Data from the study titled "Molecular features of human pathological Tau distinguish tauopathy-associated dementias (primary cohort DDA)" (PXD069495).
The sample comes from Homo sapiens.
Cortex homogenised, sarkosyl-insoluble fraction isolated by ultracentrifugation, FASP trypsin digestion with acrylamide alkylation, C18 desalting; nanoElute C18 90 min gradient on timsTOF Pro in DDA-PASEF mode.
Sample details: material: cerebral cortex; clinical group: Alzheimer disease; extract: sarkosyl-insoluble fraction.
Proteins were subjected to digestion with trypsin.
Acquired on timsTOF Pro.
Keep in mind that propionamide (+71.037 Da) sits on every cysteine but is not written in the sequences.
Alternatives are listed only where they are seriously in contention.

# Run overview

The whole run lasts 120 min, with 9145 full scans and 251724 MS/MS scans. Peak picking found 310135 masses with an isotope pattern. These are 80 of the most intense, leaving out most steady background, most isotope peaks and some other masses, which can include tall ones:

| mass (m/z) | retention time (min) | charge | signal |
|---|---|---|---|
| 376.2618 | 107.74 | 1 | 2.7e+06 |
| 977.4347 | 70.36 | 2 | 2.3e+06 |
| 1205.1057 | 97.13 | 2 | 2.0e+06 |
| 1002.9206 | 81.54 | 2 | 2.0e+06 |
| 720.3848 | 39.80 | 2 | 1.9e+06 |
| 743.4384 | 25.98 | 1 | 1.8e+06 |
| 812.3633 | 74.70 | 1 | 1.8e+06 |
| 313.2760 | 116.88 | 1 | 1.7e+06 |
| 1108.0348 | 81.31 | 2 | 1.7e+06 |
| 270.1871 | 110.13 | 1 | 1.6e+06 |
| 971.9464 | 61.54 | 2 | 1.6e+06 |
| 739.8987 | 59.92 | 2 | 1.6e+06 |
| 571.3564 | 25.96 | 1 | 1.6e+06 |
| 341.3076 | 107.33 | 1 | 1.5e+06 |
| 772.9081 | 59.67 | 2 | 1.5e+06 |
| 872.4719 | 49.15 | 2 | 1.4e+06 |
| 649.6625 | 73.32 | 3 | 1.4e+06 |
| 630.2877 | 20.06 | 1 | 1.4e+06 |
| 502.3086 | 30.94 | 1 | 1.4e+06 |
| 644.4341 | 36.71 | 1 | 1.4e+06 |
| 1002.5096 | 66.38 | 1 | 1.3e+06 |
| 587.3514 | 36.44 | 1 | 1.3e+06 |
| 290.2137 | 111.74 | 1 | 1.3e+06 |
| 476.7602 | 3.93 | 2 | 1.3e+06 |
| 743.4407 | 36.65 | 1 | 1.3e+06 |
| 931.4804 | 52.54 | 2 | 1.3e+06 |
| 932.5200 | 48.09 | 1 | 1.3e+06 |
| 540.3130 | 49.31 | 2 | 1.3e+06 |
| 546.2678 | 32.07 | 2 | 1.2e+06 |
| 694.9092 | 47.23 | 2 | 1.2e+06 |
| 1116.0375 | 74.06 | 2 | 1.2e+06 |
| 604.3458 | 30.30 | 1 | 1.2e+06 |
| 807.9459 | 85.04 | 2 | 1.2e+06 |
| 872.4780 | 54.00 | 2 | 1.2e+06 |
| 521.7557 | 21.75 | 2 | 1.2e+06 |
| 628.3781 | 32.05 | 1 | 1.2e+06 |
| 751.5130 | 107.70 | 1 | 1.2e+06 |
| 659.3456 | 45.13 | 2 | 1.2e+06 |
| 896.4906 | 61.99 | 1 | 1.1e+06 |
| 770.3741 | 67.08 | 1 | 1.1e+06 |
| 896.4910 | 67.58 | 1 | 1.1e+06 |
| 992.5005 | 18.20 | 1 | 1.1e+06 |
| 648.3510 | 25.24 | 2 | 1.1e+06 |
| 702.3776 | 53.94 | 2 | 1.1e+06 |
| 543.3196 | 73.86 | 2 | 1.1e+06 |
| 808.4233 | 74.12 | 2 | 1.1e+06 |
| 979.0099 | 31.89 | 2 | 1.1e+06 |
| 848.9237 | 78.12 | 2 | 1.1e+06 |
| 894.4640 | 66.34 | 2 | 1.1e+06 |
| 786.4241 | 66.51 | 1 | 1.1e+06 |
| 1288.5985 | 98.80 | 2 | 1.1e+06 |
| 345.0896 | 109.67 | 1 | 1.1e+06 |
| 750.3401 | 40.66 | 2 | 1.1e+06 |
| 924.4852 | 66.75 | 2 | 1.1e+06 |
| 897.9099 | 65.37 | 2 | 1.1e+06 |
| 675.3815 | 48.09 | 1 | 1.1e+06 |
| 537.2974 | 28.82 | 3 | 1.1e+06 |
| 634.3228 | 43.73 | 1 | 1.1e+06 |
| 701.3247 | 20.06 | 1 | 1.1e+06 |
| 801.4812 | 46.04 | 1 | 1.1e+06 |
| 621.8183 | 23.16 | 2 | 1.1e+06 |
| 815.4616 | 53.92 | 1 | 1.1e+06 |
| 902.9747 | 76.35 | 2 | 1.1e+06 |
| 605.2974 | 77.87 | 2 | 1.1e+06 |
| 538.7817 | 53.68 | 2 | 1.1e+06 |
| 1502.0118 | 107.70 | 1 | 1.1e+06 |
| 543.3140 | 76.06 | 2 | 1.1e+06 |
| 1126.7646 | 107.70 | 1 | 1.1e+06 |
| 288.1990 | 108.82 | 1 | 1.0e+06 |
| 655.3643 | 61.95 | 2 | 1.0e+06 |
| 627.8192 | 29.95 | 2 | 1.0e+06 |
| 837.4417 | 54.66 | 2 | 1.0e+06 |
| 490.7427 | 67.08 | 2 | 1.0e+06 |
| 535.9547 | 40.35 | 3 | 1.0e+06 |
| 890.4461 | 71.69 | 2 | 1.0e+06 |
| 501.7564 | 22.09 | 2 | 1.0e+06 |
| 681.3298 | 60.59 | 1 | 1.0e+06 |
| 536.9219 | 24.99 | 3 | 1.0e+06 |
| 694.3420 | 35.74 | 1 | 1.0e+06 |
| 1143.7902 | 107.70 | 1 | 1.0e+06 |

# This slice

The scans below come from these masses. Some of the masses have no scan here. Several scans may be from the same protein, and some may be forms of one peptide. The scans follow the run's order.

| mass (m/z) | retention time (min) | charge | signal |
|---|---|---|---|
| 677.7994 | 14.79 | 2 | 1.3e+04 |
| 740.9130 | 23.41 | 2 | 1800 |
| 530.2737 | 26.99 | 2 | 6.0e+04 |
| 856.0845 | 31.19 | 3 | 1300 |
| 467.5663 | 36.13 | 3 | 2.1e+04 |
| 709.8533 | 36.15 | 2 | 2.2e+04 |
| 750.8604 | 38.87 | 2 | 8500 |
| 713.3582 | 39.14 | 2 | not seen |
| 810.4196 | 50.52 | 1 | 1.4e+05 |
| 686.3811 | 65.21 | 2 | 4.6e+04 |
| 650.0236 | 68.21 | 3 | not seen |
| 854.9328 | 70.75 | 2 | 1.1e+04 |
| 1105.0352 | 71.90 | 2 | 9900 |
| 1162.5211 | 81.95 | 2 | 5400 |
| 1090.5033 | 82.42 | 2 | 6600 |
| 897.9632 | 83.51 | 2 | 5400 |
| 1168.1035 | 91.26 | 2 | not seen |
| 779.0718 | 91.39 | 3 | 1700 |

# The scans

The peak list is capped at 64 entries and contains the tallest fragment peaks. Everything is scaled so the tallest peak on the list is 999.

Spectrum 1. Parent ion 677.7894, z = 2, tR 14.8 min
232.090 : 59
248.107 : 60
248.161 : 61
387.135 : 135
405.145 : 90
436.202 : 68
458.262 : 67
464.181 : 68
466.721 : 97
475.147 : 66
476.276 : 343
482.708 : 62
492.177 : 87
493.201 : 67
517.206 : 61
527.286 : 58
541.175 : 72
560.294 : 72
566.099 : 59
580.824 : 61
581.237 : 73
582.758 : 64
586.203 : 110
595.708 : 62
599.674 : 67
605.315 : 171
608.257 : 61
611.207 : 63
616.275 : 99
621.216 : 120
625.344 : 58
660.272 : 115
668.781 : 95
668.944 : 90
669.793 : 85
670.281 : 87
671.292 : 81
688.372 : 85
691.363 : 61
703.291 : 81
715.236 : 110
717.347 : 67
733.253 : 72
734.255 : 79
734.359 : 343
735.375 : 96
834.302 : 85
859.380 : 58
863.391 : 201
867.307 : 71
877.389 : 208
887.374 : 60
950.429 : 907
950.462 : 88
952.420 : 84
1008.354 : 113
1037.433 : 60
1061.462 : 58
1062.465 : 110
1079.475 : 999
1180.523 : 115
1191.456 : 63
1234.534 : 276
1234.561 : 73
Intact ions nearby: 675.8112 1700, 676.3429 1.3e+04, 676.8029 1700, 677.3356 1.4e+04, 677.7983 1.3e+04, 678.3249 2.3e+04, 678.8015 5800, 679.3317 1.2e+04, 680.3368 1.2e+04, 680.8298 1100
Assignments:
a2: 248.107
y2: 248.161
b3-H2O: 387.135
b3: 405.145
y4-H2O: 458.262
a4: 464.181
y4: 476.276
b4: 492.177
y5: 605.315
b5: 621.216
prec-H2O++: 668.781
y6: 734.359
y8: 950.429
b8: 1008.354
y9-H2O: 1061.462
y9: 1079.475
y10: 1180.523
Assignment: CTESEEEEVTK
Confidence: 99%
Also possible: none close

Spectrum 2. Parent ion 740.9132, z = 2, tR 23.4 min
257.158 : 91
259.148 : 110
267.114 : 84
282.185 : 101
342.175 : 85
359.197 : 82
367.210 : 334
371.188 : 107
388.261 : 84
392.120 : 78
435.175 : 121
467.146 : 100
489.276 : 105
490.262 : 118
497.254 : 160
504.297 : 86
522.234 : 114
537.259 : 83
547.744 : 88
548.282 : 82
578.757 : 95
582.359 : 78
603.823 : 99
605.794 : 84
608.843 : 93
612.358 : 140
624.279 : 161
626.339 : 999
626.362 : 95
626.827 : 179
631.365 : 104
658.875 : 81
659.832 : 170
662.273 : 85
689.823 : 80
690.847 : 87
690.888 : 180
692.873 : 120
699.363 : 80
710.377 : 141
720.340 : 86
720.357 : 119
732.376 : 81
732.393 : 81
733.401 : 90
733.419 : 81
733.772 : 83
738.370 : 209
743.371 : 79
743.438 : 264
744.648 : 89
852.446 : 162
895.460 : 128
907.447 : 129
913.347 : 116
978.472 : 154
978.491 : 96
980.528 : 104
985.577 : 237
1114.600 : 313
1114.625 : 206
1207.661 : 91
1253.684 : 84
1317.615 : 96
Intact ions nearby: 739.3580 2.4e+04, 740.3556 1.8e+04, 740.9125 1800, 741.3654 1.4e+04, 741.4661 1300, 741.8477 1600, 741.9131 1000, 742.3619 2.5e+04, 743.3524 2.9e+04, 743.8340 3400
Assignments:
y2-H2O: 257.158
b3: 367.210
y3: 388.261
b8++: 490.262
b10++: 603.823
y10++: 626.339
a6: 710.377
b6-H2O: 720.357
prec-NH3++: 732.393
b6: 738.370
y6: 743.438
y8: 985.577
y9: 1114.600
Assignment: TKHEEILQNLQK
Confidence: 99%
Also possible: none close

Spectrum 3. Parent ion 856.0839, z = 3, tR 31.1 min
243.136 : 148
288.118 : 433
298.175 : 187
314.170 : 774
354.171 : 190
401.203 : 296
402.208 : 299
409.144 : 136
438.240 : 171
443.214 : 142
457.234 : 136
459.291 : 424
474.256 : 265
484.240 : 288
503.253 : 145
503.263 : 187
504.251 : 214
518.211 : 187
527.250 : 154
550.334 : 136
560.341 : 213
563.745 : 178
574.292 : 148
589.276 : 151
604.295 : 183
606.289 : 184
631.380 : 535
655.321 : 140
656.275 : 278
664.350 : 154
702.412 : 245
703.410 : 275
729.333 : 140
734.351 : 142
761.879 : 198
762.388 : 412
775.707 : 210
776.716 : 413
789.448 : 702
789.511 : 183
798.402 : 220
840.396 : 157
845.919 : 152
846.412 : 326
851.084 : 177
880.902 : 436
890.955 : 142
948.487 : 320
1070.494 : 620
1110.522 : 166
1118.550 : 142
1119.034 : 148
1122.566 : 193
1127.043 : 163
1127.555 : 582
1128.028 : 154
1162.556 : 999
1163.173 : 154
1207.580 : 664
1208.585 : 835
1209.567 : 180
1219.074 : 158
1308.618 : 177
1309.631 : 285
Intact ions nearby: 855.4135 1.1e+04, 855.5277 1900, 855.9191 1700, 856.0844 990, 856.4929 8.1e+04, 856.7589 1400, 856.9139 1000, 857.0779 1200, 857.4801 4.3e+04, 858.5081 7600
Assignments:
b2: 243.136
b3: 314.170
int. EAIE: 443.214
y4: 459.291
y10++: 474.256
y5: 560.341
b11-H2O++: 606.289
y6: 631.380
y7: 702.412
y8: 789.448
b17-NH3++: 880.902
y18++: 890.955
y21++: 1070.494
y22++: 1127.043
y23++: 1162.556
Assignment: LEAIEDDSVKETDSSSASAATPSKK
Confidence: 90%
Also possible: none close
Probable co-eluting peptide: ADTLTPEECQQFKK, charge 2, m/z 854.91; its peaks: b3 288.118, b4 401.203, y4 550.334, y8 1110.522, y9 1207.580, y10 1308.618

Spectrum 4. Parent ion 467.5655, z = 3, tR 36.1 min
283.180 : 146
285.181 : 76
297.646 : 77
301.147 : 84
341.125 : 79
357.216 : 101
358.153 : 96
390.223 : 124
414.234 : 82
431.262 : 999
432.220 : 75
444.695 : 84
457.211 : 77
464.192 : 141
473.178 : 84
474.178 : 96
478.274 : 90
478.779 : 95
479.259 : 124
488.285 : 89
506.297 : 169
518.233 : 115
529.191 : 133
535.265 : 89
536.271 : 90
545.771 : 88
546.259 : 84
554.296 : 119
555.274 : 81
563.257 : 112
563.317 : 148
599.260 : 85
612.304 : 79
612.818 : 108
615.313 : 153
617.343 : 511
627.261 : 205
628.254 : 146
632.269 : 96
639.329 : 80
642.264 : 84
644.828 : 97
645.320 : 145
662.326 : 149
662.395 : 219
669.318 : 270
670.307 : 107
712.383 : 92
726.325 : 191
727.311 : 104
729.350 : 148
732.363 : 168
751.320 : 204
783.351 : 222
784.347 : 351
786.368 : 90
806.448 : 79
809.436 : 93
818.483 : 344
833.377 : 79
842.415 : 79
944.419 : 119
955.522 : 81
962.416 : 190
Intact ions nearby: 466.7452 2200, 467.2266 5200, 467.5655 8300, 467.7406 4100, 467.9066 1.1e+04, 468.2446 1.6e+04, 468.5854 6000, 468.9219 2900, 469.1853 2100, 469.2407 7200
Assignments:
y3-NH3: 357.216
int. WGN: 358.153
y4-NH3: 414.234
y4: 431.262
int. DWGN: 473.178
y9++: 545.771
b6: 554.296
y5: 617.343
b7: 669.318
y6: 732.363
b8: 784.347
y8-H2O: 944.419
y8: 962.416
Assignment: GGT(-h2o)LKDDDWGNIK
Confidence: 75%
Also possible: GGTLKDD(-h2o)DWGNIK (prob. 5%); GGTLKD(-h2o)DDWGNIK (prob. 5%)

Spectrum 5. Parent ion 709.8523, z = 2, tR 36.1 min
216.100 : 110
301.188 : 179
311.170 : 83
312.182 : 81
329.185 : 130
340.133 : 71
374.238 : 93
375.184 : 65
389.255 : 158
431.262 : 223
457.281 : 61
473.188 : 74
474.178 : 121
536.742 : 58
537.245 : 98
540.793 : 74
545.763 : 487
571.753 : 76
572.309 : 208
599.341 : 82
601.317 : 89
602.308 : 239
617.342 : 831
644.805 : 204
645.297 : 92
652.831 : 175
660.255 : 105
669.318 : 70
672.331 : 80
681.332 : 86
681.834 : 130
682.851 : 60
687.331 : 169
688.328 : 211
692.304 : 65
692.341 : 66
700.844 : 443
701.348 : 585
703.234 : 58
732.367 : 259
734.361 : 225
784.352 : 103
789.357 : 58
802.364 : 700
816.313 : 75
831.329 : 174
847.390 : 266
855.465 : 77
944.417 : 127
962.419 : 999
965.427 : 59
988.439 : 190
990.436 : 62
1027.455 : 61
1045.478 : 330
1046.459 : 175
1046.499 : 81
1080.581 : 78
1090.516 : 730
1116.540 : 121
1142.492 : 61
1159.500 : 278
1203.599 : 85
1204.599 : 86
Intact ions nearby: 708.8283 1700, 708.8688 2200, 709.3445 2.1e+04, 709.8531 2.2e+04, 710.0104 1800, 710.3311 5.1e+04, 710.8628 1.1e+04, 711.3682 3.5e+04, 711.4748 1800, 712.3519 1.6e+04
Assignments:
b3: 216.100
a4: 301.188
b4-H2O: 311.170
b4: 329.185
y3: 374.238
y4: 431.262
b5: 457.281
y9-NH3++: 537.245
y9++: 545.763
b11-NH3++: 571.753
b6: 572.309
y10++: 602.308
y5: 617.342
y11++: 652.831
b7-H2O: 669.318
y12-H2O++: 672.331
y12++: 681.332
y12++ isotope: 681.834
b7: 687.331
prec-H2O++: 700.844
prec-NH3++: 701.348
y6: 732.367
b8-H2O: 784.352
b8: 802.364
y7: 847.390
y8-H2O: 944.417
y8: 962.419
b9: 988.439
b10-H2O: 1027.455
b10: 1045.478
y9: 1090.516
b11-NH3: 1142.492
b11: 1159.500
y10: 1203.599
y10 isotope: 1204.599
Assignment: GGTLKDDDWGNIK
Confidence: 99%
Also possible: none close

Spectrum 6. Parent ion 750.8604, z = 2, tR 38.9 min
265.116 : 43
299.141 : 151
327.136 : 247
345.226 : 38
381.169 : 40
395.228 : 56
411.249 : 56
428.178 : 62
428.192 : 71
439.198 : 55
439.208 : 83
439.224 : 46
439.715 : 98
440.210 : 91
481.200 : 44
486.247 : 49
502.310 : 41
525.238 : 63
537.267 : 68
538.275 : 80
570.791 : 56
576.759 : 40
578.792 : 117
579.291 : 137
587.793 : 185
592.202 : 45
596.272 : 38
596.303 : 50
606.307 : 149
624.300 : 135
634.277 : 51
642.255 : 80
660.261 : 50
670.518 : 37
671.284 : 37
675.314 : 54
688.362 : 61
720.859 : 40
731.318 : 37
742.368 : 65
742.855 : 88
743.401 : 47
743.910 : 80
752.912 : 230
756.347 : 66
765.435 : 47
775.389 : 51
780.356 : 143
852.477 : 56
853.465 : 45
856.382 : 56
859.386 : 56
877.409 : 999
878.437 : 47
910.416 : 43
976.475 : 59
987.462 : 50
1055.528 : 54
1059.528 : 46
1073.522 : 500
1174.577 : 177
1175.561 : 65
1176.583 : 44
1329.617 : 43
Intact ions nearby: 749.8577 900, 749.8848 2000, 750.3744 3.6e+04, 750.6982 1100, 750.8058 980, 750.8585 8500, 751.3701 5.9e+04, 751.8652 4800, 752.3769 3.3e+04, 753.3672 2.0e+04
Assignments:
int. YT: 265.116
a2: 299.141
b2: 327.136
int. TPVP: 395.228
b3: 428.178
y8++: 439.208
b4: 525.238
y10++: 537.267
y11-H2O++: 578.792
y11-H2O++ isotope: 579.291
y11++: 587.793
y6: 606.307
b5: 624.300
int. PCESAT: 660.261
y7: 780.356
y8: 877.409
y9: 976.475
y10-H2O: 1055.528
y10: 1073.522
y11: 1174.577
Assignment: YYTPVPCESATAK
Confidence: 99%
Also possible: none close

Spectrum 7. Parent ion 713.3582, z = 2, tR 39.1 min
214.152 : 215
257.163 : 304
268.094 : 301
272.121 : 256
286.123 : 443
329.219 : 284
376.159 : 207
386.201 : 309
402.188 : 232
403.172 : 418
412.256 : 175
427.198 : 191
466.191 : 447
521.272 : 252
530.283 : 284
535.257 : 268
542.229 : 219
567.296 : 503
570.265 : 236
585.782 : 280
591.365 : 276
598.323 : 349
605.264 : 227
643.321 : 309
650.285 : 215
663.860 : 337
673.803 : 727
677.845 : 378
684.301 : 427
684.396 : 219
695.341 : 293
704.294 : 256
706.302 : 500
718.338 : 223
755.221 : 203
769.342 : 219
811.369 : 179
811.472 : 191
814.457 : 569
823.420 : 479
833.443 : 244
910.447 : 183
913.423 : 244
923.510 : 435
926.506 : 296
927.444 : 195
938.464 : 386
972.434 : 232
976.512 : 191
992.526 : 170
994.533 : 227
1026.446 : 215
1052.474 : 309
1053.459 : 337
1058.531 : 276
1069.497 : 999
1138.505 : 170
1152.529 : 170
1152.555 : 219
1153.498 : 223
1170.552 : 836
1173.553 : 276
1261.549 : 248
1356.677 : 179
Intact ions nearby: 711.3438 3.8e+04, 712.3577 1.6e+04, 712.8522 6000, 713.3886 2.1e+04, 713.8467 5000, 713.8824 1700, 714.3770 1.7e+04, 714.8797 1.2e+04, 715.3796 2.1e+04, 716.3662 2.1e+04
Assignments:
y2-H2O: 257.163
y3-NH3: 386.201
y8++: 535.257
y9++: 585.782
y11++: 677.845
y5: 695.341
y7: 938.464
y8-NH3: 1052.474
y8: 1069.497
y9-H2O: 1152.529
y9: 1170.552
Assignment: AAITMDKEYQQK
Confidence: 99%
Also possible: none close

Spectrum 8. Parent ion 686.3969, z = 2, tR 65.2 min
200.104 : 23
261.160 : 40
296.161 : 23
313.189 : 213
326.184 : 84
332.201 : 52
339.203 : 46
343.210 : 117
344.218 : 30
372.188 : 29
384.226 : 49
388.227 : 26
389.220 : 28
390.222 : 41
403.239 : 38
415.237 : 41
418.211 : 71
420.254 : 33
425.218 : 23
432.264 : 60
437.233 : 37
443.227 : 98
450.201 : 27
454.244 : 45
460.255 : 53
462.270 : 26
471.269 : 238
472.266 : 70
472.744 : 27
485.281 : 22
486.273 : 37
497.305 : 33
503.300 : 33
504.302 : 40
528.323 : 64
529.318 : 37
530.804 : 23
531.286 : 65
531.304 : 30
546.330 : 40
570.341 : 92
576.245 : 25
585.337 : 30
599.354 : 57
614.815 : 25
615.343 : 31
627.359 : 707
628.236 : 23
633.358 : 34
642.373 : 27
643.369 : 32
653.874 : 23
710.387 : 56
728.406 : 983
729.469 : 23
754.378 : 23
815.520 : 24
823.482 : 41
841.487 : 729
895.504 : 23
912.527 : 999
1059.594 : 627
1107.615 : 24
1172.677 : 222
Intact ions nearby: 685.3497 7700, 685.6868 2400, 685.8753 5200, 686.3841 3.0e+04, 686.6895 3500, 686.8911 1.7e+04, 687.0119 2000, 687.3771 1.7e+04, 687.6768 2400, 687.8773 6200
Assignments:
b2: 200.104
int. LF: 261.160
b3-NH3: 296.161
b3: 313.189
y3-NH3: 326.184
y3: 343.210
int. QLF: 389.220
a4: 432.264
b4-NH3: 443.227
y4-NH3: 454.244
b4: 460.255
y4: 471.269
a5: 503.300
b5: 531.286
y5: 570.341
y6: 627.359
y7-H2O: 710.387
y7: 728.406
y8-H2O: 823.482
y8: 841.487
y9-NH3: 895.504
y9: 912.527
y10: 1059.594
y11: 1172.677
Assignment: AQLFALTGVQPAR
Confidence: 99%
Also possible: none close

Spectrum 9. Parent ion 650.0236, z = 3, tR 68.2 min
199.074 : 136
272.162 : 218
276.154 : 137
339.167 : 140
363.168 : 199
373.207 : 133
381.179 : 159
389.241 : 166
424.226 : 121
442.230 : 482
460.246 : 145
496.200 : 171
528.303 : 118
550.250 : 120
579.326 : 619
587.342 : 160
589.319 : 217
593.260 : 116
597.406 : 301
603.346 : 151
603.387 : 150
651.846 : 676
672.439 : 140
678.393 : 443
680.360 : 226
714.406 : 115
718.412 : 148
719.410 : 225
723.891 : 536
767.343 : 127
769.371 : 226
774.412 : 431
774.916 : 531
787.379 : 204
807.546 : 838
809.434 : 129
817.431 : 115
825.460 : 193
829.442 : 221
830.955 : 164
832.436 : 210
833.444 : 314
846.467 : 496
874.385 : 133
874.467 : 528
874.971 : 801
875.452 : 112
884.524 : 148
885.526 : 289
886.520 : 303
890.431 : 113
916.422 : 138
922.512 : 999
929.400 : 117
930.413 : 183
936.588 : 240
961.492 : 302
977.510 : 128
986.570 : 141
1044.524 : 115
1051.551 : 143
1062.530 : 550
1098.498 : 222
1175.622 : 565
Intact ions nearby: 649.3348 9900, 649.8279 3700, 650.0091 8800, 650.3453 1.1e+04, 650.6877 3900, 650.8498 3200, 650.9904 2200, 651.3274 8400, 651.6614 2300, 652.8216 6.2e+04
Assignments:
int. SAL: 272.162
y2: 276.154
int. ITSA: 373.207
y3: 389.241
b6: 589.319
b13++: 680.360
y13++: 723.891
y14++: 774.412
y14++ isotope: 774.916
y15++: 830.955
y7: 832.436
y16++: 874.467
y16++ isotope: 874.971
b9: 886.520
y17-NH3++: 922.512
y8: 961.492
y9-H2O: 1044.524
y9: 1062.530
y10: 1175.622
Assignment: SISITSALLTEKDAELEK
Confidence: 99%
Also possible: none close

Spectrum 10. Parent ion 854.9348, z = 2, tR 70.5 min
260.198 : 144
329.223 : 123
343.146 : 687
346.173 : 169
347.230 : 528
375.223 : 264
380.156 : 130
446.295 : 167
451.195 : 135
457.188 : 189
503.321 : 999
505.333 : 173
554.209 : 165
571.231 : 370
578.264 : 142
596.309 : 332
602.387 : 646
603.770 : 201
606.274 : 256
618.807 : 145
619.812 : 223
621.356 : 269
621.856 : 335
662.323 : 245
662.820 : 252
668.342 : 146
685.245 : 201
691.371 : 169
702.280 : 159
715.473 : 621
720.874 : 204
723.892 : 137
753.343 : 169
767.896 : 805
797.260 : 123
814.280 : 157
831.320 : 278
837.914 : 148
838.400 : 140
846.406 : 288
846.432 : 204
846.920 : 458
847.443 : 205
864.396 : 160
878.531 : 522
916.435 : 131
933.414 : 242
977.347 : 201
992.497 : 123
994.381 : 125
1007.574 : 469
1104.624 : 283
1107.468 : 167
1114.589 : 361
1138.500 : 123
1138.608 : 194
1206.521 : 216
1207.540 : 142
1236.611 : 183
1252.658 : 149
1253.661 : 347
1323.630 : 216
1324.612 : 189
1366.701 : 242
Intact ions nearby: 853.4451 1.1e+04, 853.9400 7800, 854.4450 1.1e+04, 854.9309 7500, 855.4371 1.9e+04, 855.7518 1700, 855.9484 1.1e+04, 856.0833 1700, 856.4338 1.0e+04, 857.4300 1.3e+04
Assignments:
y2: 260.198
y3-H2O: 329.223
b3: 343.146
y3: 347.230
y4: 446.295
b4: 457.188
y5: 503.321
b5-NH3: 554.209
b5: 571.231
y6: 602.387
b6-NH3: 685.245
b6: 702.280
y7: 715.473
y14++: 767.896
b7-NH3: 814.280
b7: 831.320
prec-NH3++: 846.406
y8: 878.531
b8-NH3: 977.347
b8: 994.381
y9: 1007.574
b9: 1107.468
y10: 1138.608
b10: 1206.521
y11: 1252.658
y12: 1366.701
Assignment: CPANNMEYLVGVSIK
Confidence: 99%
Also possible: none close

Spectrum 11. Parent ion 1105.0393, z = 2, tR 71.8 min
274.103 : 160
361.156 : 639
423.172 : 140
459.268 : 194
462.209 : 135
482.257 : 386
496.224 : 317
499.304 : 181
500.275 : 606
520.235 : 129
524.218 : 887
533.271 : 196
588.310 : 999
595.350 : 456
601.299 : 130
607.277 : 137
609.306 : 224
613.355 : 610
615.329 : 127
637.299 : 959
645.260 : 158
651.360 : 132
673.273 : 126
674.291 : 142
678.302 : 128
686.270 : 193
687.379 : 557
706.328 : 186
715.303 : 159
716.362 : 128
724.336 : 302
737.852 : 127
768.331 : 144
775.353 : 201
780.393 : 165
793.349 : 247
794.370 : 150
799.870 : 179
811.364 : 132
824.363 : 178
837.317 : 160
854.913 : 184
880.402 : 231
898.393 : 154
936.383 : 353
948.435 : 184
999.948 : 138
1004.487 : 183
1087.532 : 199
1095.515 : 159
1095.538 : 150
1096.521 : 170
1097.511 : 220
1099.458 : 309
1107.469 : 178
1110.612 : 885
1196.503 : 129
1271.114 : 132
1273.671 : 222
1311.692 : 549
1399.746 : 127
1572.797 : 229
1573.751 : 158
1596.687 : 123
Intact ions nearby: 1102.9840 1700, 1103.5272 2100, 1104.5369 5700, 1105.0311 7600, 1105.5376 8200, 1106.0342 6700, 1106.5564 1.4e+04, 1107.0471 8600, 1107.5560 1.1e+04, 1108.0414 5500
Assignments:
b3: 361.156
y4: 459.268
a4: 496.224
b4: 524.218
y5: 588.310
a5: 609.306
b5: 637.299
y6: 687.379
b6-H2O: 706.328
b6: 724.336
b7-H2O: 793.349
b7: 811.364
b8: 898.393
prec-NH3++: 1096.521
y12: 1311.692
y15: 1572.797
Assignment: SCVYISSSPDEVALVEGVQR
Confidence: 90%
Also possible: none close

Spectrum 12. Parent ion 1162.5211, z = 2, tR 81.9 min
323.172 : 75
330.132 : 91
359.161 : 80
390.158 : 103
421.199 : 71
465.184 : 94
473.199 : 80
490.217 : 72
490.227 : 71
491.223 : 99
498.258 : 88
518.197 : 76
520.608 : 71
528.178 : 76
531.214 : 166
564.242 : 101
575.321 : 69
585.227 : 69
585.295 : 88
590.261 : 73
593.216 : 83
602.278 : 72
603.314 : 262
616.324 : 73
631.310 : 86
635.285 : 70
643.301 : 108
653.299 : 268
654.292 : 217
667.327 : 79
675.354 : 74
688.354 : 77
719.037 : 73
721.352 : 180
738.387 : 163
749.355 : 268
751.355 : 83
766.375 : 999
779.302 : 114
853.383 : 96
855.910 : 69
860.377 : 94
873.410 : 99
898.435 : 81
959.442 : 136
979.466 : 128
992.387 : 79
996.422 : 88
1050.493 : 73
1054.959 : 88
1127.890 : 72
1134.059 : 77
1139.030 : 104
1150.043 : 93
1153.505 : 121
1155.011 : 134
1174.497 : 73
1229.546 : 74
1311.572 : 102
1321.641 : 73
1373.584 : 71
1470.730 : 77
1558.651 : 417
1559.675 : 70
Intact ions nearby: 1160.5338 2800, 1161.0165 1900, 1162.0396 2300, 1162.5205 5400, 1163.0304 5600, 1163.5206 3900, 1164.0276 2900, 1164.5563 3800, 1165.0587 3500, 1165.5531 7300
Assignments:
b4-NH3: 473.199
b4: 490.227
a5: 575.321
b5-H2O: 585.295
b5: 603.314
a6: 738.387
b6-NH3: 749.355
b6: 766.375
y7: 873.410
prec-H2O++: 1153.505
y10: 1174.497
y14: 1558.651
Assignment: FNLDLYPDATEGDLYTDM(ox)SK
Confidence: 90%
Also possible: none close

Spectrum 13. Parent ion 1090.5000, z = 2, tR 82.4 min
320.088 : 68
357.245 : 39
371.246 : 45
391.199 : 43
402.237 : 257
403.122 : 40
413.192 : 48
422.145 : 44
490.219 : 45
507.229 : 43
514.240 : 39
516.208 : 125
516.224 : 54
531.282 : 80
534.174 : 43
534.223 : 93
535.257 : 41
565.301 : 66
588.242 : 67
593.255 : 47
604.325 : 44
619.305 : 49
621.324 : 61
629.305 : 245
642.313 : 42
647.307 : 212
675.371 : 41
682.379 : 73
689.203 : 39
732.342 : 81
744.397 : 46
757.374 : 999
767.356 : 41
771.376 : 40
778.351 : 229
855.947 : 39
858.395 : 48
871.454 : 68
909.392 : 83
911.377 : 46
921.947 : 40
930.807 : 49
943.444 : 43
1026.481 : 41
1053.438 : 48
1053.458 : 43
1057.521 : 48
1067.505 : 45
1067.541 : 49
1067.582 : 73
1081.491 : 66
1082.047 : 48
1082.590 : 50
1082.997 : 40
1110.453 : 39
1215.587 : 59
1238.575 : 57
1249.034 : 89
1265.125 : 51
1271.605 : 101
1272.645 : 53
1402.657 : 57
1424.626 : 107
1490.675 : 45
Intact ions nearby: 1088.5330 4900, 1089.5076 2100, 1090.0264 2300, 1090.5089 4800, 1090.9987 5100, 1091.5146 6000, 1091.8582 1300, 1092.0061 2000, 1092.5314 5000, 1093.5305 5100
Assignments:
b3: 320.088
y4: 402.237
b4-H2O: 403.122
b5-H2O: 516.208
y5: 531.282
b5: 534.223
b6-H2O: 629.305
y6-H2O: 642.313
b6: 647.307
y7: 757.374
y15++: 767.356
b7: 778.351
b8: 909.392
y18-H2O++: 921.947
b10: 1053.438
prec-H2O++: 1081.491
y13: 1271.605
y14: 1402.657
Assignment: N(deam)GM(ox)TLLMMGSADALPEEPSAK
Confidence: 90%
Also possible: none close

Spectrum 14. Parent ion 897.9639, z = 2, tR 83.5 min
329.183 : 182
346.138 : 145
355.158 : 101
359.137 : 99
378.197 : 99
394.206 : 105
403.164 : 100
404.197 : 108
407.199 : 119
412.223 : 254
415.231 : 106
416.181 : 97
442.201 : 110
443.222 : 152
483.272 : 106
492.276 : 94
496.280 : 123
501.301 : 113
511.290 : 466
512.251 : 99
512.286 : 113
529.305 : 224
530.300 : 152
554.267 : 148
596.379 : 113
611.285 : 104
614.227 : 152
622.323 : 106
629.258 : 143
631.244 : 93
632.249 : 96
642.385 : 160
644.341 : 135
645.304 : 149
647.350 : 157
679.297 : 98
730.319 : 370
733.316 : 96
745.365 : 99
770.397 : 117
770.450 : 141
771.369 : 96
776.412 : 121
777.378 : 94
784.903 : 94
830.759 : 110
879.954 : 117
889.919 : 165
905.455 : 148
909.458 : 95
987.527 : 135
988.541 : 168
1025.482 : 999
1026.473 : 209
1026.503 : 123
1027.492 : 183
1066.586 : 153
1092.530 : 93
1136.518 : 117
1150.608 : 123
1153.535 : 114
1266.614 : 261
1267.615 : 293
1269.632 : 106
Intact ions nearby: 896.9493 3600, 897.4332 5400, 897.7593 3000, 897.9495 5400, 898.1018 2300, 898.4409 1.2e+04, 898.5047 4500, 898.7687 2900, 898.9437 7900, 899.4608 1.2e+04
Assignments:
b3: 329.183
int. PCS: 359.137
y3: 407.199
b4-H2O: 412.223
b5-H2O: 511.290
b5: 529.305
y4: 554.267
b6: 642.385
b7: 770.450
y8: 1025.482
y9-NH3: 1136.518
y9: 1153.535
y10: 1266.614
y10 isotope: 1267.615
Assignment: NITTVLQPCSLFMEK
Confidence: 90%
Also possible: none close

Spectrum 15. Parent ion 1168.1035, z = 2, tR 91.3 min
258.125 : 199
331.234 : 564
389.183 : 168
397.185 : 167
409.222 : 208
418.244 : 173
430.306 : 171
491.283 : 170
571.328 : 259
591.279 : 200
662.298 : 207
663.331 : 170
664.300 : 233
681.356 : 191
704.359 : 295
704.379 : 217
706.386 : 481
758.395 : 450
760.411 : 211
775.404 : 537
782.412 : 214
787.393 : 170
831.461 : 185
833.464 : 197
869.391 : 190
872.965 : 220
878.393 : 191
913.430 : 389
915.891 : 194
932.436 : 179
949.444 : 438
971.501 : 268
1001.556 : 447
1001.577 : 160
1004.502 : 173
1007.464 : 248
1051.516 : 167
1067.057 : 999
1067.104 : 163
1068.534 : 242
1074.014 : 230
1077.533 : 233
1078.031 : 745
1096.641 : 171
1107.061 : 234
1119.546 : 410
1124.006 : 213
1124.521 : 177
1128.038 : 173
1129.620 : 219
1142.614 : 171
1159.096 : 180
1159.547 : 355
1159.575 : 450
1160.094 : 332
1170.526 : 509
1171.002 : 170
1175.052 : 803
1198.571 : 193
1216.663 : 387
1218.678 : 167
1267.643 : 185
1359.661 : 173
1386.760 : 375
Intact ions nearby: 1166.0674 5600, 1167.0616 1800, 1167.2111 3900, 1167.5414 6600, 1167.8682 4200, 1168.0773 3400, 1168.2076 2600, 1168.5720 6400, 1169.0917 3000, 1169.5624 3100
Assignments:
y3: 331.234
int. PYQ: 389.183
y4: 430.306
b5: 591.279
b6: 704.359
y7: 760.411
b7: 775.404
y8: 831.461
y17++: 872.965
b8-NH3: 932.436
b8: 949.444
y10: 1001.556
y20++: 1067.057
b10: 1119.546
y11: 1129.620
prec-H2O++: 1159.096
prec-NH3++: 1159.575
y12: 1216.663
y14: 1386.760
Assignment: TTPYQIACGISQGLADNTVIAK
Confidence: 99%
Also possible: none close

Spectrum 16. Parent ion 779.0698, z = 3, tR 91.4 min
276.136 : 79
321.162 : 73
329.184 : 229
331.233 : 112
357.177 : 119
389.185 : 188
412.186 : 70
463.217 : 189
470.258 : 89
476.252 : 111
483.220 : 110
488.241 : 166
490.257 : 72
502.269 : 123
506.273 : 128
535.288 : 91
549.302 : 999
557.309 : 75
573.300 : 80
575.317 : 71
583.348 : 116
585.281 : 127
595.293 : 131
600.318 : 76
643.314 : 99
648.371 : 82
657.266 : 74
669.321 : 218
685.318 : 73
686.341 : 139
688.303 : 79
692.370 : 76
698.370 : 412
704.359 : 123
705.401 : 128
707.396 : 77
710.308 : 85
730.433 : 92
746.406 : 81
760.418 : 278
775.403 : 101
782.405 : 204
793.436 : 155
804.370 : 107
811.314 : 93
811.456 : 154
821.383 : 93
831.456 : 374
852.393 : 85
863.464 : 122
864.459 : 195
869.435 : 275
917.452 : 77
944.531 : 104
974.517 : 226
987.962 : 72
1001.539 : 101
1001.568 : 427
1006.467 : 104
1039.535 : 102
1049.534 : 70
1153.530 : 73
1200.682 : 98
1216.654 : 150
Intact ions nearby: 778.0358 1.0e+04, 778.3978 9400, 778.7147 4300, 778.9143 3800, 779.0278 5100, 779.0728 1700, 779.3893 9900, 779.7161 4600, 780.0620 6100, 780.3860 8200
Same neutral mass as scan 15, in a different charge state and at about the same time. The peaks in common include that scan's b6, b7, y3, y7, y8, y10 and y12.
Assignments:
int. ISQ: 329.184
y3: 331.233
int. GLAD: 357.177
b4: 463.217
int. YQIA: 476.252
int. PYQI: 502.269
int. PYQIA: 573.300
y12-NH3++: 600.318
b6-H2O: 686.341
b6: 704.359
y7: 760.418
b7: 775.403
y8: 831.456
y17-NH3++: 864.459
y9: 944.531
y10: 1001.568
b9: 1006.467
y12: 1216.654
Assignment: TTPYQIACGISQGLADNTVIAK
Confidence: 90%
Also possible: none close

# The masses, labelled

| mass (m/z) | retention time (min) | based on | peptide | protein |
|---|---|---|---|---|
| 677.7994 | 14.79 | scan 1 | CTESEEEEVTK | USP14 |
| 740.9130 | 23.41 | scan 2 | TKHEEILQNLQK | CLIP1 |
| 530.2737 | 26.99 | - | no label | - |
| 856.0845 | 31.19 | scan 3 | LEAIEDDSVKETDSSSASAATPSKK | USP14 |
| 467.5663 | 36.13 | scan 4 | GGT(-h2o)LKDDDWGNIK (site uncertain) | USP14 |
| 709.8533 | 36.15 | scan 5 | GGTLKDDDWGNIK | USP14 |
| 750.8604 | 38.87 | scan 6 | YYTPVPCESATAK | STAT5B |
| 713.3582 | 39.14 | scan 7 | AAITMDKEYQQK | VPS13C |
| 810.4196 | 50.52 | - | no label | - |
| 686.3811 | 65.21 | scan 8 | AQLFALTGVQPAR | USP14 |
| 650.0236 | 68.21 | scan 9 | SISITSALLTEKDAELEK | CLIP1 |
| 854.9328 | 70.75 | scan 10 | CPANNMEYLVGVSIK | VPS13C |
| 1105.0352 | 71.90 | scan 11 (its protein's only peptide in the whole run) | SCVYISSSPDEVALVEGVQR | ATP11A (rests on one peptide) |
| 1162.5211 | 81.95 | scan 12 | FNLDLYPDATEGDLYTDM(ox)SK | VPS13C |
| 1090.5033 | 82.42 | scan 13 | N(deam)GM(ox)TLLMMGSADALPEEPSAK | USP14 |
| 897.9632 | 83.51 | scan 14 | NITTVLQPCSLFMEK | VPS13C |
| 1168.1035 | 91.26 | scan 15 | TTPYQIACGISQGLADNTVIAK | TARS1 |
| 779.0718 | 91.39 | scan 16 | TTPYQIACGISQGLADNTVIAK | TARS1 |

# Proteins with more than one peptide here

- Scans 1, 3, 4, 5, 8 and 13: 5 peptides of Ubiquitin carboxyl-terminal hydrolase 14 (USP14, P54578). These scans cover residues 31-43, 50-62, 65-85, 215-239 and 257-267 of its 494 residues.
- Scans 2 and 9: 2 peptides of CAP-Gly domain-containing linker protein 1 (CLIP1, P30622). These scans cover residues 1038-1049 and 1234-1251 of its 1438 residues.
- Scans 7, 10, 12 and 14: 4 peptides of Intermembrane lipid transfer protein VPS13C (VPS13C, Q709C8). These scans cover residues 1157-1176, 2169-2183, 2842-2856 and 3490-3501 of its 3753 residues.